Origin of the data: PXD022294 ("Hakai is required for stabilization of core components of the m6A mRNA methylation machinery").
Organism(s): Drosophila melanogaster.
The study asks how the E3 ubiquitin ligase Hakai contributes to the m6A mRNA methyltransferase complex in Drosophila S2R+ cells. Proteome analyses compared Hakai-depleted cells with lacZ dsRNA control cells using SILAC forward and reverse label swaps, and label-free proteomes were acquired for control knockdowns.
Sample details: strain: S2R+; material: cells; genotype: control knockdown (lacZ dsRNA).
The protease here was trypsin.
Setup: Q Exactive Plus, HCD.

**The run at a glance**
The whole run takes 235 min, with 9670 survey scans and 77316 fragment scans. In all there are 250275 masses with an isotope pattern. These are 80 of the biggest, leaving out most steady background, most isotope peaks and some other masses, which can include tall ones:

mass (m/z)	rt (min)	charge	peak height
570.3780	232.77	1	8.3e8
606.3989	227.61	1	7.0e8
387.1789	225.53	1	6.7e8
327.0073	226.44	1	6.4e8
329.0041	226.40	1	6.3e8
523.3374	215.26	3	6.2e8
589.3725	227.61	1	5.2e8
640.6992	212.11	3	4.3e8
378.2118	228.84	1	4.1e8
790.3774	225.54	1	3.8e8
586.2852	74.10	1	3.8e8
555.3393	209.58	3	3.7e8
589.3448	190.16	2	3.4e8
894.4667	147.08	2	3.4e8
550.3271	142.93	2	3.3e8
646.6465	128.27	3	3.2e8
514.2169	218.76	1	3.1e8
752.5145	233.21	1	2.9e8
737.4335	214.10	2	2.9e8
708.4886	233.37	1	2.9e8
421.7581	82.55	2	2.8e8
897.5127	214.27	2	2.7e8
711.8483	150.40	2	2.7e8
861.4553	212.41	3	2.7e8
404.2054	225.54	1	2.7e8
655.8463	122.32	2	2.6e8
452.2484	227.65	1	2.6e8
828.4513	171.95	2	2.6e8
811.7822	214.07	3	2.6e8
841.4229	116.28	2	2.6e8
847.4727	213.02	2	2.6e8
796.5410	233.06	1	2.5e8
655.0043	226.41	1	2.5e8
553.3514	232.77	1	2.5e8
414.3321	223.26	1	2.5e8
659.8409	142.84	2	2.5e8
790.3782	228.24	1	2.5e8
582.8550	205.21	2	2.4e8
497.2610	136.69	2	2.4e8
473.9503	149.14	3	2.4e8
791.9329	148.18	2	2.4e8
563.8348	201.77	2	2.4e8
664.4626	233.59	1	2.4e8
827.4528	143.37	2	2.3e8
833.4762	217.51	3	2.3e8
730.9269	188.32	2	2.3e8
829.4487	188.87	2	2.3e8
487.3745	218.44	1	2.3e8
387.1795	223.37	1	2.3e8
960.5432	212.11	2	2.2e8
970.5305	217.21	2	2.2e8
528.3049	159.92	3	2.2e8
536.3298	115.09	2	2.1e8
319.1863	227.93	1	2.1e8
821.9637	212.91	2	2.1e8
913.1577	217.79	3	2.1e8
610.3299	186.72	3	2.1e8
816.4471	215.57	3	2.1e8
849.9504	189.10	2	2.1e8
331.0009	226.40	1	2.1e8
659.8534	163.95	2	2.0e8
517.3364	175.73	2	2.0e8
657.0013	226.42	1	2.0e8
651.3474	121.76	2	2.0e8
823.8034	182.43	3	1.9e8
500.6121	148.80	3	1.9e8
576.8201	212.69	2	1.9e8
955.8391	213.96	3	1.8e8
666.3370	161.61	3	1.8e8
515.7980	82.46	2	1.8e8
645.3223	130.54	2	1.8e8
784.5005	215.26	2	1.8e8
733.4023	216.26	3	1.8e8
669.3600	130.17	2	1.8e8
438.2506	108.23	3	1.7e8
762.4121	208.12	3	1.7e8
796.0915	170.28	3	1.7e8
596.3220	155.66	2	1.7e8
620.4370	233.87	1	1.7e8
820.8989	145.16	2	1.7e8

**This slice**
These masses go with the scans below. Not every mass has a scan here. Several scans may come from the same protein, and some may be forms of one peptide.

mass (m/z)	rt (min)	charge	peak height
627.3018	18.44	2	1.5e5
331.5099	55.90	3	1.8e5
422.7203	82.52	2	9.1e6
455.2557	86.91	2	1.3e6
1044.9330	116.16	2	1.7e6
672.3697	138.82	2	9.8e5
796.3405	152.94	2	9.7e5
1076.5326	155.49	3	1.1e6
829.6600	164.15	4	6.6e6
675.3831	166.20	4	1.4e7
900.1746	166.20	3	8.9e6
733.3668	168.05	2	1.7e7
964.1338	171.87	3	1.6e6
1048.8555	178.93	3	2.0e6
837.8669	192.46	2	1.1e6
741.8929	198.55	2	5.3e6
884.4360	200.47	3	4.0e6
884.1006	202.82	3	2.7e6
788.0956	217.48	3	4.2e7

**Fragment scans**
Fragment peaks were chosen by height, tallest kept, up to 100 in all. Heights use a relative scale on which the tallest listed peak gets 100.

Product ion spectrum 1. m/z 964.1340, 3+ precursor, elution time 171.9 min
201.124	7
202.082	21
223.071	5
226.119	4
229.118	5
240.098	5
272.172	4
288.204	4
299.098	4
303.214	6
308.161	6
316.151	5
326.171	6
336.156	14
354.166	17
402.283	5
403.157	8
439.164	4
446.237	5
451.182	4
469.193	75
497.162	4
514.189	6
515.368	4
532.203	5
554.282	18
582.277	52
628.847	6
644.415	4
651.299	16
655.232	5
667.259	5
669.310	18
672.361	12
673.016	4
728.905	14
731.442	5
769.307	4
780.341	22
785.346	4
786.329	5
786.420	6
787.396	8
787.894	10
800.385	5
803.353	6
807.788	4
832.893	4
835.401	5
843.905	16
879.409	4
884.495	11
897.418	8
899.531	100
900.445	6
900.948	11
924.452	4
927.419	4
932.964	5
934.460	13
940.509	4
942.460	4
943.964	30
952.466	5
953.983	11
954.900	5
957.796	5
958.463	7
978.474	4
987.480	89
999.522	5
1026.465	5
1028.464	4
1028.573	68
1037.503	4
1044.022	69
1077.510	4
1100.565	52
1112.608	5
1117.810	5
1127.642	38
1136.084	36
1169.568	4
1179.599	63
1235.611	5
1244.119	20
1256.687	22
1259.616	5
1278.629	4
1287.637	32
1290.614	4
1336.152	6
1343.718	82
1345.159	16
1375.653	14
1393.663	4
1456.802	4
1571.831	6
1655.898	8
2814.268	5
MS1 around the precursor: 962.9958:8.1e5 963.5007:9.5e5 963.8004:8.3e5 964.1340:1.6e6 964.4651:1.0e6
Candidates, best first:
#1 NSNSESALISSISSSSASFSGSLSRPSSR selected as M+1 0.90
From: Nuclear pore complex protein Nup153 (Nup153, Q9VXE6)
Peaks accounted for:
* 202.082 = b2
* 299.098 = b3-17
* 403.157 = b4
* 446.237 = y4
* 514.189 = b5-18
* 532.203 = b5
* 785.346 = b8-18
* 786.329 = b8-17
* 800.385 = y16^2
* 803.353 = b8
* 835.401 = y17-17^2
* 843.905 = y17^2
* 900.445 = y18^2
* 900.948 = y18^2+i
* 943.964 = y19^2
* 957.796 = p-18^3
* 978.474 = y20-18^2
* 987.480 = y20^2
* 1044.022 = y21^2
* 1100.565 = y22^2
* 1136.084 = y23^2
* 1179.599 = y24^2
* 1235.611 = y25-17^2
* 1244.119 = y25^2
* 1278.629 = y26-18^2
* 1287.637 = y26^2
* 1290.614 = b13
* 1336.152 = y27-17^2

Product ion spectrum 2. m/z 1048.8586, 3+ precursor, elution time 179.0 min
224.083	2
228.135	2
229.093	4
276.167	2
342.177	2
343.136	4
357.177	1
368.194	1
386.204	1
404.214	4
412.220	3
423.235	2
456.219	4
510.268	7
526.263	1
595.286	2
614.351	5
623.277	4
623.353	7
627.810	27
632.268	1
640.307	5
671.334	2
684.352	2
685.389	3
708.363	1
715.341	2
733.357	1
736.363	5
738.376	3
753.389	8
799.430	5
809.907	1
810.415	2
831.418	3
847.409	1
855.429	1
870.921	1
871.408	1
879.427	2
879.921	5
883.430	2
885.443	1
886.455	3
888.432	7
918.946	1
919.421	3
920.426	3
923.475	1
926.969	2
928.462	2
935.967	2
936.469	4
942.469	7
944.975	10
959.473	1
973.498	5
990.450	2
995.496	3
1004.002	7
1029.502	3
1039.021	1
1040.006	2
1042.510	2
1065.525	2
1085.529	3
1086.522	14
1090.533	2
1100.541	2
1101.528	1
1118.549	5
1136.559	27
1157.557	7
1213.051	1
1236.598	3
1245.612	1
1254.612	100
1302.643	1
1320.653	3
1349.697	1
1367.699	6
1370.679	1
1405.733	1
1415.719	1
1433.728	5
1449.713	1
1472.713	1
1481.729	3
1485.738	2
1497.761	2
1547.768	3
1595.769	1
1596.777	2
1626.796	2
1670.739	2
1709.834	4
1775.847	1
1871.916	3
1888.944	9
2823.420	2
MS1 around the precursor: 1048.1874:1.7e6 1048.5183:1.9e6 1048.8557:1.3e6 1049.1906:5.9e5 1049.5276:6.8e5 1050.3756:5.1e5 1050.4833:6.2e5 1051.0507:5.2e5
Candidates, best first:
#1 KSSTPIANSSYPSINNNLPAGSGFDISFTR selected as M+2 0.99
From: Nuclear pore complex protein Nup153 (Nup153, Q9VXE6)
Peaks accounted for:
* 228.135 = internal IN
* 229.093 = internal NN
* 276.167 = y2
* 342.177 = internal INN
* 343.136 = internal NNN
* 386.204 = b4-18
* 404.214 = b4
* 412.220 = internal PSIN
* 423.235 = y3
* 456.219 = internal INNN
* 510.268 = y4
* 526.263 = internal PSINN
* 614.351 = b6
* 623.353 = y5
* 627.810 = y12^2
* 640.307 = internal PSINNN
* 684.352 = y13^2
* 685.389 = b7
* 708.363 = b14-18^2
* 738.376 = y6
* 799.430 = b8
* 831.418 = b16^2
* 879.427 = b17-18^2
* 879.921 = b17-17^2
* 885.443 = y7
* 886.455 = b9
* 888.432 = b17^2
* 935.967 = b18-18^2
* 936.469 = b18-17^2
* 942.469 = y8
* 944.975 = b18^2
* 973.498 = b10
* 995.496 = y19-17^2
* 1004.002 = y19^2
* 1029.502 = y9
* 1042.510 = p-17^3
* 1085.529 = y20^2
* 1086.522 = y10
* 1118.549 = b11-18
* 1136.559 = b11
* 1157.557 = y11
* 1236.598 = y12-18
* 1254.612 = y12
* 1302.643 = b13-18
* 1320.653 = b13
* 1349.697 = y13-18
* 1367.699 = y13
* 1405.733 = a14
* 1415.719 = b14-18
* 1433.728 = b14
* 1481.729 = y14
* 1547.768 = b15
* 1595.769 = y15
* 1596.777 = y15+i
* 1709.834 = y16
* 1775.847 = b17
* 1871.916 = b18-17
* 1888.944 = b18

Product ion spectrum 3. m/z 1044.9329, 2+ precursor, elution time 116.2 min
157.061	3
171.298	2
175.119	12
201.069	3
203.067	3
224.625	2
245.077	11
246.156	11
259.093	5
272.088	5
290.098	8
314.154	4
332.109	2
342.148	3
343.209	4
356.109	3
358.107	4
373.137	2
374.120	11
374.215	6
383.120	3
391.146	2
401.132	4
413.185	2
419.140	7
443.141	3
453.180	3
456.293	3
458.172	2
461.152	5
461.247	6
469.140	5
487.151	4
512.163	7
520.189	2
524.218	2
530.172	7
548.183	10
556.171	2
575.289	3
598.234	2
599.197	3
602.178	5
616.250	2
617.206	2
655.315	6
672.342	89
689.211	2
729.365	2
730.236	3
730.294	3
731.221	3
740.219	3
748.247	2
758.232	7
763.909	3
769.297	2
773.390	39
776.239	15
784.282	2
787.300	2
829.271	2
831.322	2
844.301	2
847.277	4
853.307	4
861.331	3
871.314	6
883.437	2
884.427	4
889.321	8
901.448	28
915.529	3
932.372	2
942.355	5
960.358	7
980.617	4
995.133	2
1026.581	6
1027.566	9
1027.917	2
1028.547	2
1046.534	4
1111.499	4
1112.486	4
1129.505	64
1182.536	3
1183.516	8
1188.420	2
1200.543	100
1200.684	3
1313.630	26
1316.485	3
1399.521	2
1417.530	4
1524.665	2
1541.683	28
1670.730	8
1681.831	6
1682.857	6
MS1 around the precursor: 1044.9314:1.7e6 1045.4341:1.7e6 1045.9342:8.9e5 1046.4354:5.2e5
Candidates, best first:
#1 SSDEEC[+125.0477]IAC[+125.0477]QTPNSQAR 0.99
From: Nuclear pore complex protein Nup153 (Nup153, Q9VXE6)
Peaks accounted for:
* 157.061 = b2-18
* 175.119 = y1
* 203.067 = internal SD
* 245.077 = internal DE
* 246.156 = y2
* 259.093 = internal EE
* 272.088 = b3-18
* 290.098 = b3
* 314.154 = internal C[+125.0477]I-28
* 332.109 = internal SDE
* 342.148 = internal C[+125.0477]I
* 356.109 = internal DEE-18
* 358.107 = internal EC[+125.0477]
* 374.120 = internal DEE
* 374.215 = y3
* 391.146 = a4
* 401.132 = b4-18
* 413.185 = internal C[+125.0477]IA
* 419.140 = b4
* 458.172 = internal C[+125.0477]QT
* 461.152 = internal SDEE
* 461.247 = y4
* 469.140 = internal EEC[+125.0477]-18
* 487.151 = internal EEC[+125.0477]
* 520.189 = a5
* 530.172 = b5-18
* 548.183 = b5
* 575.289 = y5
* 602.178 = internal DEEC[+125.0477]
* 655.315 = y6-17
* 672.342 = y6
* 748.247 = a6
* 758.232 = b6-18
* 773.390 = y7
* 776.239 = b6
* 861.331 = a7
* 871.314 = b7-18
* 883.437 = y8-18
* 884.427 = y8-17
* 889.321 = b7
* 901.448 = y8
* 932.372 = a8
* 942.355 = b8-18
* 960.358 = b8
* 1111.499 = y9-18
* 1112.486 = y9-17
* 1129.505 = y9
* 1182.536 = y10-18
* 1183.516 = y10-17
* 1188.420 = b9
* 1200.543 = y10
* 1313.630 = y11
* 1316.485 = b10
* 1399.521 = b11-18
* 1417.530 = b11
* 1524.665 = y12-17
* 1541.683 = y12
* 1670.730 = y13

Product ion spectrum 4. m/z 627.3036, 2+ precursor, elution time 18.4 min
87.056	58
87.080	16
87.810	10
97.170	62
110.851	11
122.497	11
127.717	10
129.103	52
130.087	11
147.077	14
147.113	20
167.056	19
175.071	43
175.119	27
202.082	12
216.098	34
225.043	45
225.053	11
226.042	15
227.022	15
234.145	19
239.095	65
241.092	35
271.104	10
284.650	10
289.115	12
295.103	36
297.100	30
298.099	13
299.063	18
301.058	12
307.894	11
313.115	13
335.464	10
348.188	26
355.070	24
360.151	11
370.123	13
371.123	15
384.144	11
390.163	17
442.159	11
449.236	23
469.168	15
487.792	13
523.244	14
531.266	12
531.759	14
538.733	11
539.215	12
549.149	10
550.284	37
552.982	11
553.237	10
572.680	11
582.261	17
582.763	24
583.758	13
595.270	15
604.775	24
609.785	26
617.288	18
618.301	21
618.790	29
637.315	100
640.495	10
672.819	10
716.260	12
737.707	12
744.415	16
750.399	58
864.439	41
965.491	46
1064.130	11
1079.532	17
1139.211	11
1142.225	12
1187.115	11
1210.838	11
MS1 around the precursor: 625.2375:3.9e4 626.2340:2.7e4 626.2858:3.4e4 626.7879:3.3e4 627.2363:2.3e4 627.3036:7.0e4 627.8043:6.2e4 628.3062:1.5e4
Candidates, best first:
#1 SSNTNLSTTNSK 0.99
From: Nuclear pore complex protein Nup153 (Nup153, Q9VXE6)
Peaks accounted for:
* 87.056 = N immonium
* 129.103 = y1-18
* 130.087 = y1-17
* 147.077 = a2
* 147.113 = y1
* 175.071 = b2
* 234.145 = y2
* 271.104 = b3-18
* 289.115 = b3
* 348.188 = y3
* 390.163 = b4
* 449.236 = y4
* 531.266 = y10-18^2
* 531.759 = y10-17^2
* 550.284 = y5
* 617.288 = b6
* 618.301 = p-18^2
* 618.790 = p-17^2
* 637.315 = y6
* 750.399 = y7
* 864.439 = y8
* 965.491 = y9
* 1079.532 = y10

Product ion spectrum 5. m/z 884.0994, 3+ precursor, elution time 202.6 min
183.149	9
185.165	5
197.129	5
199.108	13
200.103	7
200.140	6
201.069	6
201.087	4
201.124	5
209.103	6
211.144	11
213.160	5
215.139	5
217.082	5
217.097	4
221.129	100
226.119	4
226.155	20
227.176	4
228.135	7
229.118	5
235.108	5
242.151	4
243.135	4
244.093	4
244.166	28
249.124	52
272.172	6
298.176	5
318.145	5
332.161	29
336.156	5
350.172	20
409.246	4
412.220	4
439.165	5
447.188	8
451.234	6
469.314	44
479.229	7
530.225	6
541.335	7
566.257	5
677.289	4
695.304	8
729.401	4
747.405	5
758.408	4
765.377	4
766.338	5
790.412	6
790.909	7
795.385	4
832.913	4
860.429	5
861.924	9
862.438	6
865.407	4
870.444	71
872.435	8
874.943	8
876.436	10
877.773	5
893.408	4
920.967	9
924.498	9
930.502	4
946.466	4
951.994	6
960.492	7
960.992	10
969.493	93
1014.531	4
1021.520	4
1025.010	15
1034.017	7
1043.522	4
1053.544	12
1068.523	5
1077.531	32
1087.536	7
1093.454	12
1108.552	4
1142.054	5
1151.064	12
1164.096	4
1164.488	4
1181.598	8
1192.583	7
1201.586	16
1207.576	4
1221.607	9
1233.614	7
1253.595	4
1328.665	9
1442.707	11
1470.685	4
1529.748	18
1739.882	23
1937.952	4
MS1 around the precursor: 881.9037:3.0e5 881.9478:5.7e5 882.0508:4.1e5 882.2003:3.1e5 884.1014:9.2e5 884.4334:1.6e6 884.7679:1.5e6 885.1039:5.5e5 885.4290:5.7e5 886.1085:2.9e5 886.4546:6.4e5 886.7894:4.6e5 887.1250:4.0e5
Candidates, best first:
#1 TFTFSEPTPLSNFQENC[+125.0477]IPKPK 0.99
From: Nuclear pore complex protein Nup153 (Nup153, Q9VXE6)
Peaks accounted for:
* 183.149 = internal PL-28
* 199.108 = internal PT
* 201.124 = internal LS
* 211.144 = internal PL
* 217.082 = internal SE
* 217.097 = internal FS-18
* 221.129 = a2
* 226.155 = y2-18
* 235.108 = internal FS
* 244.093 = internal EN
* 244.166 = y2
* 249.124 = b2
* 298.176 = internal PLS
* 318.145 = internal TFS-18
* 332.161 = b3-18
* 336.156 = internal TFS
* 350.172 = b3
* 409.246 = internal PTPL
* 412.220 = internal PLSN
* 469.314 = y4
* 479.229 = b4-18
* 566.257 = b5-18
* 695.304 = b6-18
* 765.377 = y12^2
* 861.924 = y14-17^2
* 870.444 = y14^2
* 893.408 = b8-18
* 920.967 = y15^2
* 924.498 = y7
* 960.492 = y16-18^2
* 960.992 = y16-18^2+i
* 969.493 = y16^2
* 1025.010 = y17-18^2
* 1034.017 = y17^2
* 1053.544 = y8
* 1068.523 = y18-18^2
* 1077.531 = y18^2
* 1142.054 = y19-18^2
* 1151.064 = y19^2
* 1181.598 = y9
* 1192.583 = y20-18^2
* 1201.586 = y20^2
* 1328.665 = y10
* 1442.707 = y11
* 1529.748 = y12
* 1739.882 = y14

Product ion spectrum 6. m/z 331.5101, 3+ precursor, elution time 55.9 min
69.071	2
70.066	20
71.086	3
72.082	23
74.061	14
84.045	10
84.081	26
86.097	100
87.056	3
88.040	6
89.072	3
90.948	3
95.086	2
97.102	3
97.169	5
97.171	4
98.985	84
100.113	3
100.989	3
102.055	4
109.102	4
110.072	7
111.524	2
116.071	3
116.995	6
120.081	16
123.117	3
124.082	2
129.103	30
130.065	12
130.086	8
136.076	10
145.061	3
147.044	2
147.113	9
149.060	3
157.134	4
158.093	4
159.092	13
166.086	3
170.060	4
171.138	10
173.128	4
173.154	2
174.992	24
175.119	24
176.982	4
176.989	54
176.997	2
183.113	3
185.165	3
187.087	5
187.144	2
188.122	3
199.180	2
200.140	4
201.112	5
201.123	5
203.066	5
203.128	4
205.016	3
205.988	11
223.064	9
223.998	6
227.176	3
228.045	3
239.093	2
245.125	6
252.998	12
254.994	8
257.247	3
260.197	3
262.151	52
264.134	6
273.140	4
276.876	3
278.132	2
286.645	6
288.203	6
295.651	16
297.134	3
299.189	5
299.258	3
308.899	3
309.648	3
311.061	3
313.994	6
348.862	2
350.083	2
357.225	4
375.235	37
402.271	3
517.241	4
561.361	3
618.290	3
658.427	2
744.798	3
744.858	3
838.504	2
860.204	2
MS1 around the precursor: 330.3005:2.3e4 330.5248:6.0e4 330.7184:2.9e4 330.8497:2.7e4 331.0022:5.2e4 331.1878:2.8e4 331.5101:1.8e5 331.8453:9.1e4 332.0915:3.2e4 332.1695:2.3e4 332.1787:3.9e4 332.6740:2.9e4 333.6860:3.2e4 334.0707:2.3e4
Candidates, best first: unidentified

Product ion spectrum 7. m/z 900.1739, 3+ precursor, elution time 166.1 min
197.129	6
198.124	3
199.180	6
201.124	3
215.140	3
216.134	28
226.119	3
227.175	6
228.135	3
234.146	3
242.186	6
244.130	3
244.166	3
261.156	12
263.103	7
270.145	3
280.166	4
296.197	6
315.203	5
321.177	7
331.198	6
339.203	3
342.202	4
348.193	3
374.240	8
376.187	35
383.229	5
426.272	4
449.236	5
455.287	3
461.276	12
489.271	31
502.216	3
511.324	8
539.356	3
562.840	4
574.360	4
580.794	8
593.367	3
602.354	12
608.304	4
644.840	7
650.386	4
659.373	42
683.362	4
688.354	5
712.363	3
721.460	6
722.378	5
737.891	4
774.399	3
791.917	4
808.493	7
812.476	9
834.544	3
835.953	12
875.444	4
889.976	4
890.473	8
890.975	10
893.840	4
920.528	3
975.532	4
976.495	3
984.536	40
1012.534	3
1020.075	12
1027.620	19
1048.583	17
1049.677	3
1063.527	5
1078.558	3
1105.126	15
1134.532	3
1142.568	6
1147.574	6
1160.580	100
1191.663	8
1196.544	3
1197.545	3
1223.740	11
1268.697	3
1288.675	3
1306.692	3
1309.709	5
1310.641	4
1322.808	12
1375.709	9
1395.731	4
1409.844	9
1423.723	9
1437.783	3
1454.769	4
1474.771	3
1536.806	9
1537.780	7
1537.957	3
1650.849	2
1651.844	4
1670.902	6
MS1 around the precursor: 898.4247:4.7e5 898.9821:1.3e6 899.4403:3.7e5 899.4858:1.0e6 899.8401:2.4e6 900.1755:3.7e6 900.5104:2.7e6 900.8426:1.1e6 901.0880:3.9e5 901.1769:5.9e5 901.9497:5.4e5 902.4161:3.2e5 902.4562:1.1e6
Candidates, best first:
#1 FDLIIKPTVPVVSKPSTTDPIQSSK selected as M+1 0.99
From: Nuclear pore complex protein Nup153 (Nup153, Q9VXE6)
Peaks accounted for:
* 197.129 = internal VP
* 199.180 = internal LI-28
* 201.124 = internal TV
* 216.134 = y2-18
* 227.175 = internal LI
* 234.146 = y2
* 242.186 = internal IK
* 263.103 = b2
* 296.197 = internal VPV
* 315.203 = internal VSK
* 321.177 = y3
* 339.203 = internal PIQ
* 342.202 = internal DLI
* 348.193 = a3
* 376.187 = b3
* 383.229 = internal PVVS
* 426.272 = internal KPTV
* 449.236 = y4
* 455.287 = internal DLII
* 461.276 = a4
* 489.271 = b4
* 502.216 = internal PSTTD
* 511.324 = internal PVVSK
* 562.840 = b10^2
* 574.360 = a5
* 580.794 = y11^2
* 593.367 = internal PTVPVV
* 602.354 = b5
* 644.840 = y12^2
* 659.373 = y6
* 688.354 = y13^2
* 737.891 = y14^2
* 774.399 = y7
* 812.476 = y23^3
* 835.953 = y16^2
* 875.444 = y8
* 893.840 = p-18^3
* 975.532 = y19-18^2
* 976.495 = y9
* 984.536 = y19^2
* 1020.075 = b19^2
* 1027.620 = b9
* 1048.583 = y20^2
* 1063.527 = y10
* 1105.126 = y21^2
* 1142.568 = y11-18
* 1160.580 = y11
* 1223.740 = b11
* 1288.675 = y12
* 1322.808 = b12
* 1375.709 = y13
* 1409.844 = b13
* 1474.771 = y14
* 1670.902 = y16

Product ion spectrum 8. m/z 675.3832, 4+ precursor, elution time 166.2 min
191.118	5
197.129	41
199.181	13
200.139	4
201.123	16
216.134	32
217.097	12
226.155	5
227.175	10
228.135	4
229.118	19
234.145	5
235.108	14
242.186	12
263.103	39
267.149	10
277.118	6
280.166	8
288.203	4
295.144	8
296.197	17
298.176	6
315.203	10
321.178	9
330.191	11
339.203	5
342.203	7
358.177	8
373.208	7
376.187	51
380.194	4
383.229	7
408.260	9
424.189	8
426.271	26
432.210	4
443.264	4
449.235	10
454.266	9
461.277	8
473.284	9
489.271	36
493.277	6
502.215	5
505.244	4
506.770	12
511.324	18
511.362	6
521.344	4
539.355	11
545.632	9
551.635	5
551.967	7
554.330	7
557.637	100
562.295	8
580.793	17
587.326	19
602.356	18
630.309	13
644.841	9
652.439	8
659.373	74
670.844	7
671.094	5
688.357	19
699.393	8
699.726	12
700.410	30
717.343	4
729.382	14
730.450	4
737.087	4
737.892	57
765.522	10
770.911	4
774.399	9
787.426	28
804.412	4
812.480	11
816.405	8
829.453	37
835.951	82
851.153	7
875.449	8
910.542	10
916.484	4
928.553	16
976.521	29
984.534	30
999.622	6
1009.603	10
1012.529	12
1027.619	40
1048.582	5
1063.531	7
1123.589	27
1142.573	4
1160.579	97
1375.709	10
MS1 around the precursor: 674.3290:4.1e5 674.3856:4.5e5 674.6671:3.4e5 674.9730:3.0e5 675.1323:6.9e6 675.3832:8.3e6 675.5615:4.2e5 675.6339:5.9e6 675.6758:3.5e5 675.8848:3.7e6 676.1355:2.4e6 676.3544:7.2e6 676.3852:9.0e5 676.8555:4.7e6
Candidates, best first:
#1 FDLIIKPTVPVVSKPSTTDPIQSSK selected as M+1 0.99
From: Nuclear pore complex protein Nup153 (Nup153, Q9VXE6)
Peaks accounted for:
* 197.129 = internal VP
* 199.181 = internal LI-28
* 201.123 = internal TV
* 216.134 = y2-18
* 226.155 = internal KP
* 227.175 = internal LI
* 229.118 = internal DL
* 234.145 = y2
* 235.108 = a2
* 242.186 = internal IK
* 263.103 = b2
* 280.166 = internal PTV-18
* 296.197 = internal VPV
* 298.176 = internal PTV
* 315.203 = internal VSK
* 321.178 = y3
* 330.191 = y6^2
* 339.203 = internal PIQ
* 342.203 = internal DLI
* 358.177 = b3-18
* 376.187 = b3
* 383.229 = internal PVVS
* 426.271 = internal KPTV
* 432.210 = y4-17
* 449.235 = y4
* 461.277 = a4
* 489.271 = b4
* 502.215 = internal PSTTD
* 511.324 = internal PVVSK
* 554.330 = b10-17^2
* 557.637 = y16^3
* 580.793 = y11^2
* 602.356 = b5
* 644.841 = y12^2
* 659.373 = y6
* 688.357 = y13^2
* 699.393 = y20^3
* 699.726 = y20^3+i
* 729.382 = y14-17^2
* 730.450 = b6
* 737.087 = y21^3
* 737.892 = y14^2
* 774.399 = y7
* 787.426 = y15^2
* 812.480 = y23^3
* 835.951 = y16^2
* 875.449 = y8
* 910.542 = b8-18
* 928.553 = b8
* 984.534 = y19^2
* 999.622 = a9
* 1009.603 = b9-18
* 1027.619 = b9
* 1048.582 = y20^2
* 1063.531 = y10
* 1142.573 = y11-18
* 1160.579 = y11
* 1375.709 = y13

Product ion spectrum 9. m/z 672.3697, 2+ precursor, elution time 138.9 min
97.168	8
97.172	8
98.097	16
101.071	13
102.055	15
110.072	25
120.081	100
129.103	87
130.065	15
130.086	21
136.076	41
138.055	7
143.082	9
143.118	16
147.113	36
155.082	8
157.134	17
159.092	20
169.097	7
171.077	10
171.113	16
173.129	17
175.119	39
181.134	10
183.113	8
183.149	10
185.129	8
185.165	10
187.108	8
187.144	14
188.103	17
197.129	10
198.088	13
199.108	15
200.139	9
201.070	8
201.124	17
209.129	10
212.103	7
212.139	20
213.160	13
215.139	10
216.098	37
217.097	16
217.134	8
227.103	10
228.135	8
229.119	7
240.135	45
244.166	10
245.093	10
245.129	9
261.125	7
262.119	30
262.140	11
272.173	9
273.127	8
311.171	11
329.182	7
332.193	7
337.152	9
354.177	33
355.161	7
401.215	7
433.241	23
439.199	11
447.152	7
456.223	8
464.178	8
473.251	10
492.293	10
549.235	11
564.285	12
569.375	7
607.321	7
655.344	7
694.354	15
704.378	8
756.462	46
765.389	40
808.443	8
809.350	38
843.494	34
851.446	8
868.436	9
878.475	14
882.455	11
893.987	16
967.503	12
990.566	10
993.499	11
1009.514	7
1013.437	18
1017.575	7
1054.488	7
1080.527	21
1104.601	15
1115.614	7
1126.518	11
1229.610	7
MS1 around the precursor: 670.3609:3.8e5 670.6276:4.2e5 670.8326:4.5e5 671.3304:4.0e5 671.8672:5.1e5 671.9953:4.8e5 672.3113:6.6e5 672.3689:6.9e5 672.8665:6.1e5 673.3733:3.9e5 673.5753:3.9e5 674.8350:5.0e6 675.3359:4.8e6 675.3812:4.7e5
Candidates, best first:
#1 [+26.0157]-VNNFSPLITNAK 0.85
From: Nuclear pore complex protein Nup153 (Nup153, Q9VXE6)
Peaks accounted for:
* 98.097 = a1
* 120.081 = F immonium
* 129.103 = y1-18
* 130.086 = y1-17
* 147.113 = y1
* 200.139 = y2-18
* 201.124 = y2-17
* 212.139 = a2
* 240.135 = b2
* 311.171 = internal ITN-18
* 329.182 = internal ITN
* 332.193 = y3
* 337.152 = b3-17
* 354.177 = b3
* 433.241 = y4
* 756.462 = y7
* 843.494 = y8
* 990.566 = y9
* 1104.601 = y10

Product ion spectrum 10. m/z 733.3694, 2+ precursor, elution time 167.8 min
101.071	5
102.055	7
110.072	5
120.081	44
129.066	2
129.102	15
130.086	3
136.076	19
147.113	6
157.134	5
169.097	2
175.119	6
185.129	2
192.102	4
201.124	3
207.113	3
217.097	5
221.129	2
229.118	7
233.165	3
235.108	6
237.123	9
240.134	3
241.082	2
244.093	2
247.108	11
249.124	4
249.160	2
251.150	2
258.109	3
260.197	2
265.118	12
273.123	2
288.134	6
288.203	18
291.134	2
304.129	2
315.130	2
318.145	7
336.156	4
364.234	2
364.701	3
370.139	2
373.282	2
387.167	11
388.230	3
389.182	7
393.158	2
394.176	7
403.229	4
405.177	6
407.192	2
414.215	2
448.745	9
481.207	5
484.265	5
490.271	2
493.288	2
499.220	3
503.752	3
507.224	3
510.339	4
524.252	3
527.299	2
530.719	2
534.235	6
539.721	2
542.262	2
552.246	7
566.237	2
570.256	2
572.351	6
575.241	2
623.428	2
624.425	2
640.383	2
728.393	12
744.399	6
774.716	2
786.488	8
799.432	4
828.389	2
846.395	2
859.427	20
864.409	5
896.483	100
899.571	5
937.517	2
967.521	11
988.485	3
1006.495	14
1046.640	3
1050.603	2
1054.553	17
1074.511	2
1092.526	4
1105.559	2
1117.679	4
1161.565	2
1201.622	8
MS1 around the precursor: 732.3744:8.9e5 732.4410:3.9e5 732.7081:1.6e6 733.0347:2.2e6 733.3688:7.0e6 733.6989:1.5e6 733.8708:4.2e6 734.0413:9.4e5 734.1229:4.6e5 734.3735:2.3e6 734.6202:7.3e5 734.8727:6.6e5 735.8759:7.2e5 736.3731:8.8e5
Candidates, best first:
#1 YTFSAPAPLDDLR 0.99
From: Nuclear pore complex protein Nup153 (Nup153, Q9VXE6)
Peaks accounted for:
* 120.081 = F immonium
* 136.076 = Y immonium
* 169.097 = internal AP
* 175.119 = y1
* 201.124 = internal LD-28
* 207.113 = internal FS-28
* 217.097 = internal FS-18
* 221.129 = internal TF-28
* 229.118 = internal LD
* 235.108 = internal FS
* 237.123 = a2
* 240.134 = internal APA
* 247.108 = b2-18
* 249.124 = internal TF
* 265.118 = b2
* 288.203 = y2
* 318.145 = internal TFS-18
* 336.156 = internal TFS
* 364.701 = y6^2
* 394.176 = b3-18
* 403.229 = y3
* 407.192 = internal TFSA
* 448.745 = y8^2
* 481.207 = b4-18
* 484.265 = y9^2
* 499.220 = b4
* 542.262 = a5
* 552.246 = b5-18
* 570.256 = b5
* 728.393 = y6
* 799.432 = y7
* 896.483 = y8
* 967.521 = y9
* 1054.553 = y10
* 1201.622 = y11

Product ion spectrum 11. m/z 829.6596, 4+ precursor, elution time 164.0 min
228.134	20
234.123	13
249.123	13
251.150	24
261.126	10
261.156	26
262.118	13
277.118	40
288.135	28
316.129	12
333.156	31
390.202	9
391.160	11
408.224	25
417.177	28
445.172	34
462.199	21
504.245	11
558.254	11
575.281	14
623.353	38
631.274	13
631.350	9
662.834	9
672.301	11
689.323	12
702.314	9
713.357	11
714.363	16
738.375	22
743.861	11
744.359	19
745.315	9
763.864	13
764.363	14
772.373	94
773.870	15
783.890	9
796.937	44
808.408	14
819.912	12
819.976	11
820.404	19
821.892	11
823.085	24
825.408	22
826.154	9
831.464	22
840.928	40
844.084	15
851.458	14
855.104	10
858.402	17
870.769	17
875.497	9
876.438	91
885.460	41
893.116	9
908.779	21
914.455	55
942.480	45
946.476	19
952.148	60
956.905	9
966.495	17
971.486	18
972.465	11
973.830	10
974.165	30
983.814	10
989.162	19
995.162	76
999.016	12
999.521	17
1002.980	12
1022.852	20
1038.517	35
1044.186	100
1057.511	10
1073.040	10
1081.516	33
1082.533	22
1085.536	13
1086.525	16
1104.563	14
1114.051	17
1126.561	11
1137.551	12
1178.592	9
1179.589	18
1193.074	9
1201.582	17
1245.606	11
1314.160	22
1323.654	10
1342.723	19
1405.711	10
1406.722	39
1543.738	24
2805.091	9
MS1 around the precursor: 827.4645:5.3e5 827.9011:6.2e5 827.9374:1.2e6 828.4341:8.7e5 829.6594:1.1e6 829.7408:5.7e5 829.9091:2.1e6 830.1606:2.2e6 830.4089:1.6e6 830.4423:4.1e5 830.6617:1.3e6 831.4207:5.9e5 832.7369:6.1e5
Candidates, best first: no peptide assigned

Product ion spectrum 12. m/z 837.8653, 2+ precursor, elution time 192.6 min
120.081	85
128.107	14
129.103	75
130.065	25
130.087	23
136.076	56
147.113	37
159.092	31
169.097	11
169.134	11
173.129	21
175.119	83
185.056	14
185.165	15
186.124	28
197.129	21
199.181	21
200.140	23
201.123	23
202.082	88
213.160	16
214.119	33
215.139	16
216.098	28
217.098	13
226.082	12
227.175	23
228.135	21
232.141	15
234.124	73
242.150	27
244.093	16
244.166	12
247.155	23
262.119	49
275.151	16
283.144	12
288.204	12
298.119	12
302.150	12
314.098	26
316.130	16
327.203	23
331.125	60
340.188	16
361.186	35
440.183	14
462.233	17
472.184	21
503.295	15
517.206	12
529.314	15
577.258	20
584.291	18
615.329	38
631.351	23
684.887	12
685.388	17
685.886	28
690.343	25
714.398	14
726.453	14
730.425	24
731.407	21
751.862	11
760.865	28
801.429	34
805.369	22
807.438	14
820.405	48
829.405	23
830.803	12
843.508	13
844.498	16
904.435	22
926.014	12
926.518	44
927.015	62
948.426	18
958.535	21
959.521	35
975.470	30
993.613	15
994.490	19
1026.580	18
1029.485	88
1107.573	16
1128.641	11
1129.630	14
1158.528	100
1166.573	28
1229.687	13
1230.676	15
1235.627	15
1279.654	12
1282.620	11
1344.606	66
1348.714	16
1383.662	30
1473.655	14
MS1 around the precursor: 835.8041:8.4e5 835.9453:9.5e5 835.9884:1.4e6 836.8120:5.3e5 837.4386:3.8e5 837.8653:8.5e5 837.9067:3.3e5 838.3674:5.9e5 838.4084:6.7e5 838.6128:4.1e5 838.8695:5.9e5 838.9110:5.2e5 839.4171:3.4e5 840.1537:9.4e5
Candidates, best first:
#1 SNEWEC[+125.0477]SVC[+125.0477]LVR 0.99
From: Nuclear pore complex protein Nup153 (Nup153, Q9VXE6)
Peaks accounted for:
* 159.092 = W immonium
* 175.119 = y1
* 185.056 = b2-17
* 202.082 = b2
* 314.098 = b3-17
* 331.125 = b3
* 517.206 = b4
* 615.329 = y4
* 714.398 = y5
* 801.429 = y6
* 1029.485 = y7
* 1158.528 = y8
* 1344.606 = y9
* 1473.655 = y10

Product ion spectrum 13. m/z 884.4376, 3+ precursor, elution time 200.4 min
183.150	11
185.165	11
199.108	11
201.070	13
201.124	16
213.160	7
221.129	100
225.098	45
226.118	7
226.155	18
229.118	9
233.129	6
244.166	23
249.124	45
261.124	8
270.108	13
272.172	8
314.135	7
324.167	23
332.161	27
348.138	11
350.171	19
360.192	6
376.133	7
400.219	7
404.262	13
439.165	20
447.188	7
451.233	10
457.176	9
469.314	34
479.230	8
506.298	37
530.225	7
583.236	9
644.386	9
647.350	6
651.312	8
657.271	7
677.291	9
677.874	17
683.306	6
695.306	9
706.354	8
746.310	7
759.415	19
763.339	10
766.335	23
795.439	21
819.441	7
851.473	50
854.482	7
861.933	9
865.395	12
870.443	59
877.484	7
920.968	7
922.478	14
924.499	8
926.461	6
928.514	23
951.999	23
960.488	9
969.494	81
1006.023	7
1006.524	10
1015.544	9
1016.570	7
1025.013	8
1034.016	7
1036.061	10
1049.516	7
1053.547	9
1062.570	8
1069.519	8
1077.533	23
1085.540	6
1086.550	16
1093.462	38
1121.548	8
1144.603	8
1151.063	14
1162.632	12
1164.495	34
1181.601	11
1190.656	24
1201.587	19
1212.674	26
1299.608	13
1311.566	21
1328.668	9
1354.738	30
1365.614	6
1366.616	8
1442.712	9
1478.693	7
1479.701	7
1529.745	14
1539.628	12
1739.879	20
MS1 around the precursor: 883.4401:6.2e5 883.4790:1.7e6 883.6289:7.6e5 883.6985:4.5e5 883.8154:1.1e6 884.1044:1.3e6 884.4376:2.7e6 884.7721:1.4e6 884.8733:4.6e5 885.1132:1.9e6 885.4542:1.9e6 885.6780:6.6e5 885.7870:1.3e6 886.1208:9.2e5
Candidates, best first:
#1 TFTFSEPTPLSNFQENC[+125.0477]IPKPK selected as M+1 0.99
From: Nuclear pore complex protein Nup153 (Nup153, Q9VXE6)
Peaks accounted for:
* 221.129 = a2
* 226.155 = y2-18
* 244.166 = y2
* 249.124 = b2
* 314.135 = internal SEP
* 332.161 = b3-18
* 350.171 = b3
* 469.314 = y4
* 479.230 = b4-18
* 695.306 = b6-18
* 861.933 = y14-17^2
* 870.443 = y14^2
* 920.968 = y15^2
* 924.499 = y7
* 960.488 = y16-18^2
* 969.494 = y16^2
* 1025.013 = y17-18^2
* 1034.016 = y17^2
* 1053.547 = y8
* 1077.533 = y18^2
* 1121.548 = b10
* 1151.063 = y19^2
* 1181.601 = y9
* 1201.587 = y20^2
* 1328.668 = y10
* 1442.712 = y11
* 1529.745 = y12
* 1739.879 = y14

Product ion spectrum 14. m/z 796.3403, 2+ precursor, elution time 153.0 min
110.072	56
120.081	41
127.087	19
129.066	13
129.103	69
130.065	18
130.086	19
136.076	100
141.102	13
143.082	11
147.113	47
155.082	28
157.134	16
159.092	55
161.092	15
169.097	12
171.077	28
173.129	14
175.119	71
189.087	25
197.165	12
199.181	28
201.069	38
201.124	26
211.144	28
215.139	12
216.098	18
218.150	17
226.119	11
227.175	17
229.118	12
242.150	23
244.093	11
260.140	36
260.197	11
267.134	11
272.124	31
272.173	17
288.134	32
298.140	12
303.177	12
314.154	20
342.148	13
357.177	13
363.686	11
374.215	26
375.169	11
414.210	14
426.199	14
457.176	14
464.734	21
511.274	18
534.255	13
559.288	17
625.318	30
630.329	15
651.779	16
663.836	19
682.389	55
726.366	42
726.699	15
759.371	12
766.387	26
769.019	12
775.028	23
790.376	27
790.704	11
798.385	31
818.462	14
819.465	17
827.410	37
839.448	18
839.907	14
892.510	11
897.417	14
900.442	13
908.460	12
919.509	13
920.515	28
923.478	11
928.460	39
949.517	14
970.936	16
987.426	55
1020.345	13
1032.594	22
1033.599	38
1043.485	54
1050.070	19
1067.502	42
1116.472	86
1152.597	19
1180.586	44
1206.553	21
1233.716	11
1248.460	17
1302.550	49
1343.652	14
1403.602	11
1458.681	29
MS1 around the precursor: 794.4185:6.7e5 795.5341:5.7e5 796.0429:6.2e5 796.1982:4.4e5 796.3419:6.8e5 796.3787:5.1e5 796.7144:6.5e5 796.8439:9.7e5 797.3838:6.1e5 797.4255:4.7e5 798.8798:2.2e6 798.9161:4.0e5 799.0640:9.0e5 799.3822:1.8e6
Candidates, best first:
#1 TSTWEC[+125.0477]EAC[+125.0477]LAK 0.99
From: Nuclear pore complex protein Nup153 (Nup153, Q9VXE6)
Peaks accounted for:
* 129.103 = y1-18
* 130.086 = y1-17
* 147.113 = y1
* 159.092 = W immonium
* 161.092 = a2
* 171.077 = b2-18
* 189.087 = b2
* 201.124 = y2-17
* 218.150 = y2
* 272.124 = b3-18
* 375.169 = internal STW
* 559.288 = y4
* 630.329 = y5
* 651.779 = y9^2
* 759.371 = y6
* 987.426 = y7
* 1116.472 = y8
* 1302.550 = y9
* 1403.602 = y10

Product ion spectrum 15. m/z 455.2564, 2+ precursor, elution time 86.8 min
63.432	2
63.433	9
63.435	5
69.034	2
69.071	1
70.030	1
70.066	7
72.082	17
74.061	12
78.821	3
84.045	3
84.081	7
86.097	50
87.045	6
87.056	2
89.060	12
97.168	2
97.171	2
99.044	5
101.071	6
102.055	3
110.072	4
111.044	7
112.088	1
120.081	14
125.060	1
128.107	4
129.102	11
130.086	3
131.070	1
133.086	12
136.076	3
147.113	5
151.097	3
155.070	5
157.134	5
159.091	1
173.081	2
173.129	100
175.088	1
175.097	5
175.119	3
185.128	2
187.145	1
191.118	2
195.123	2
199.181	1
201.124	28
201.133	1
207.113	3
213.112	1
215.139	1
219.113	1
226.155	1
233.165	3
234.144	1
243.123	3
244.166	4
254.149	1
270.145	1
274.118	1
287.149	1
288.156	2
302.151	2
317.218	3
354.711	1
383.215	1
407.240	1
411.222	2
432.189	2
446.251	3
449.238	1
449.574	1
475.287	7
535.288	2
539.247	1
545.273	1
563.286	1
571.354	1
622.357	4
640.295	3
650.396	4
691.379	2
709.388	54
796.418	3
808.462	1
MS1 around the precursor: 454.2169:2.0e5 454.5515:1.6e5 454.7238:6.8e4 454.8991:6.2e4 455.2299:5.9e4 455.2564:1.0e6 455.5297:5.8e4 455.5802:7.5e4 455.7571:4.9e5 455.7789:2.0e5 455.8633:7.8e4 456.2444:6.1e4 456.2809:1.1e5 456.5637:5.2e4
Candidates, best first:
#1 TVSFGTGIK 0.99
From: Nuclear pore complex protein Nup153 (Nup153, Q9VXE6)
Peaks accounted for:
* 72.082 = V immonium
* 74.061 = a1
* 84.081 = K-17 immonium
* 86.097 = L/I immonium
* 120.081 = F immonium
* 129.102 = y1-18
* 130.086 = y1-17
* 147.113 = y1
* 173.129 = a2
* 201.124 = b2
* 270.145 = b3-18
* 288.156 = b3
* 317.218 = y3
* 446.251 = p-18^2
* 475.287 = y5
* 622.357 = y6
* 691.379 = y7-18
* 709.388 = y7
* 808.462 = y8

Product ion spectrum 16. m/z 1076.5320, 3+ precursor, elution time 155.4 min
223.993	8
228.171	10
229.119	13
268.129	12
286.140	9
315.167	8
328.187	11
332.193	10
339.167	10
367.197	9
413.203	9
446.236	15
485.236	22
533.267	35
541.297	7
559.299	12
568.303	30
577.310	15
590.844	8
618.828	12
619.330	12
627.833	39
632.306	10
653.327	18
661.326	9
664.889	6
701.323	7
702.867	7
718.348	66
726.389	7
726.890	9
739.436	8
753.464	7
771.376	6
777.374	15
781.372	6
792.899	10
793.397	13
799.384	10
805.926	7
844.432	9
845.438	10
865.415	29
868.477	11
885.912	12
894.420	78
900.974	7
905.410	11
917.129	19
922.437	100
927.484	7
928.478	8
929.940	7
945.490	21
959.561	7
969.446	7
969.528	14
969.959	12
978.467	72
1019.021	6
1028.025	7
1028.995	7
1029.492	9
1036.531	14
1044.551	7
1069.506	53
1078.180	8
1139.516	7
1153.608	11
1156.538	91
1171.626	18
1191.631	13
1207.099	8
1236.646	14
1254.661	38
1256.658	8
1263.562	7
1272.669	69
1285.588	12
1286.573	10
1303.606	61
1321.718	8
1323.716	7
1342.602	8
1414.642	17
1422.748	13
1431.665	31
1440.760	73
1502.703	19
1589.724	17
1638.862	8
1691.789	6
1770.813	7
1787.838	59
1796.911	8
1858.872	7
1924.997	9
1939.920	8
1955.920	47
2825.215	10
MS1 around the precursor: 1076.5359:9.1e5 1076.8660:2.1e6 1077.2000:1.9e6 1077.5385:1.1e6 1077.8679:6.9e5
Candidates, best first:
#1 EVVKPSVETTTTPAPTSAQFSFGFGQSNQGK 0.99
From: Nuclear pore complex protein Nup153 (Nup153, Q9VXE6)
Peaks accounted for:
* 228.171 = internal VK
* 229.119 = b2
* 268.129 = internal PTS-18
* 286.140 = internal PTS
* 315.167 = y3-17
* 328.187 = b3
* 332.193 = y3
* 367.197 = internal TPAP
* 413.203 = internal PSVE
* 446.236 = y4
* 485.236 = internal PTSAQ
* 533.267 = y5
* 577.310 = b11-18^2
* 627.833 = b12-18^2
* 632.306 = internal PTSAQF
* 661.326 = y6
* 701.323 = y7-17
* 718.348 = y7
* 739.436 = b7
* 865.415 = y8
* 868.477 = b8
* 885.912 = y17-17^2
* 894.420 = y17^2
* 905.410 = y9-17
* 922.437 = y9
* 929.940 = y18^2
* 969.528 = b9
* 969.959 = y19-17^2
* 978.467 = y19^2
* 1028.025 = b20-17^2
* 1028.995 = y20^2
* 1029.492 = y20^2+i
* 1036.531 = b20^2
* 1069.506 = y10
* 1139.516 = y11-17
* 1153.608 = b11-18
* 1156.538 = y11
* 1171.626 = b11
* 1254.661 = b12-18
* 1272.669 = b12
* 1285.588 = y12-18
* 1286.573 = y12-17
* 1303.606 = y12
* 1414.642 = y13-17
* 1422.748 = b14-18
* 1431.665 = y13
* 1440.760 = b14
* 1502.703 = y14
* 1589.724 = y15
* 1638.862 = b16
* 1770.813 = y17-17
* 1787.838 = y17
* 1858.872 = y18
* 1924.997 = b19
* 1955.920 = y19

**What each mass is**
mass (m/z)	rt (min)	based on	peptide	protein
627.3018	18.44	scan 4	SSNTNLSTTNSK	Nup153
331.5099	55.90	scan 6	unknown	-
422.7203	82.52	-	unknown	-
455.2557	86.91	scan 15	TVSFGTGIK	Nup153
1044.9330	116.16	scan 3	SSDEEC[+125.0477]IAC[+125.0477]QTPNSQAR	Nup153
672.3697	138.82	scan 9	[+26.0157]-VNNFSPLITNAK	Nup153
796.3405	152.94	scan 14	TSTWEC[+125.0477]EAC[+125.0477]LAK	Nup153
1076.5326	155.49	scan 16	EVVKPSVETTTTPAPTSAQFSFGFGQSNQGK	Nup153
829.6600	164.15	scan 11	unknown	-
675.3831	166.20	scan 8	FDLIIKPTVPVVSKPSTTDPIQSSK selected as M+1	Nup153
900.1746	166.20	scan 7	FDLIIKPTVPVVSKPSTTDPIQSSK selected as M+1	Nup153
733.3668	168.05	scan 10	YTFSAPAPLDDLR	Nup153
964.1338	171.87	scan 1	NSNSESALISSISSSSASFSGSLSRPSSR selected as M+1	Nup153
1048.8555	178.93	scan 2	KSSTPIANSSYPSINNNLPAGSGFDISFTR selected as M+2	Nup153
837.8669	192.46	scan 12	SNEWEC[+125.0477]SVC[+125.0477]LVR	Nup153
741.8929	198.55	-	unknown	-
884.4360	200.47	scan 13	TFTFSEPTPLSNFQENC[+125.0477]IPKPK selected as M+1	Nup153
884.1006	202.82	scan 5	TFTFSEPTPLSNFQENC[+125.0477]IPKPK	Nup153
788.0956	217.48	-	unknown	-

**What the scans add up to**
- Scans 1, 2, 3, 4, 5, 7, 8, 9, 10, 12, 13, 14, 15 and 16: 12 peptides of Nuclear pore complex protein Nup153 (Nup153, Q9VXE6). These scans cover residues 780-816, 850-871, 876-888, 998-1021, 1096-1125, 1141-1186, 1238-1249, 1294-1324 and 1350-1358 of its 1883 residues.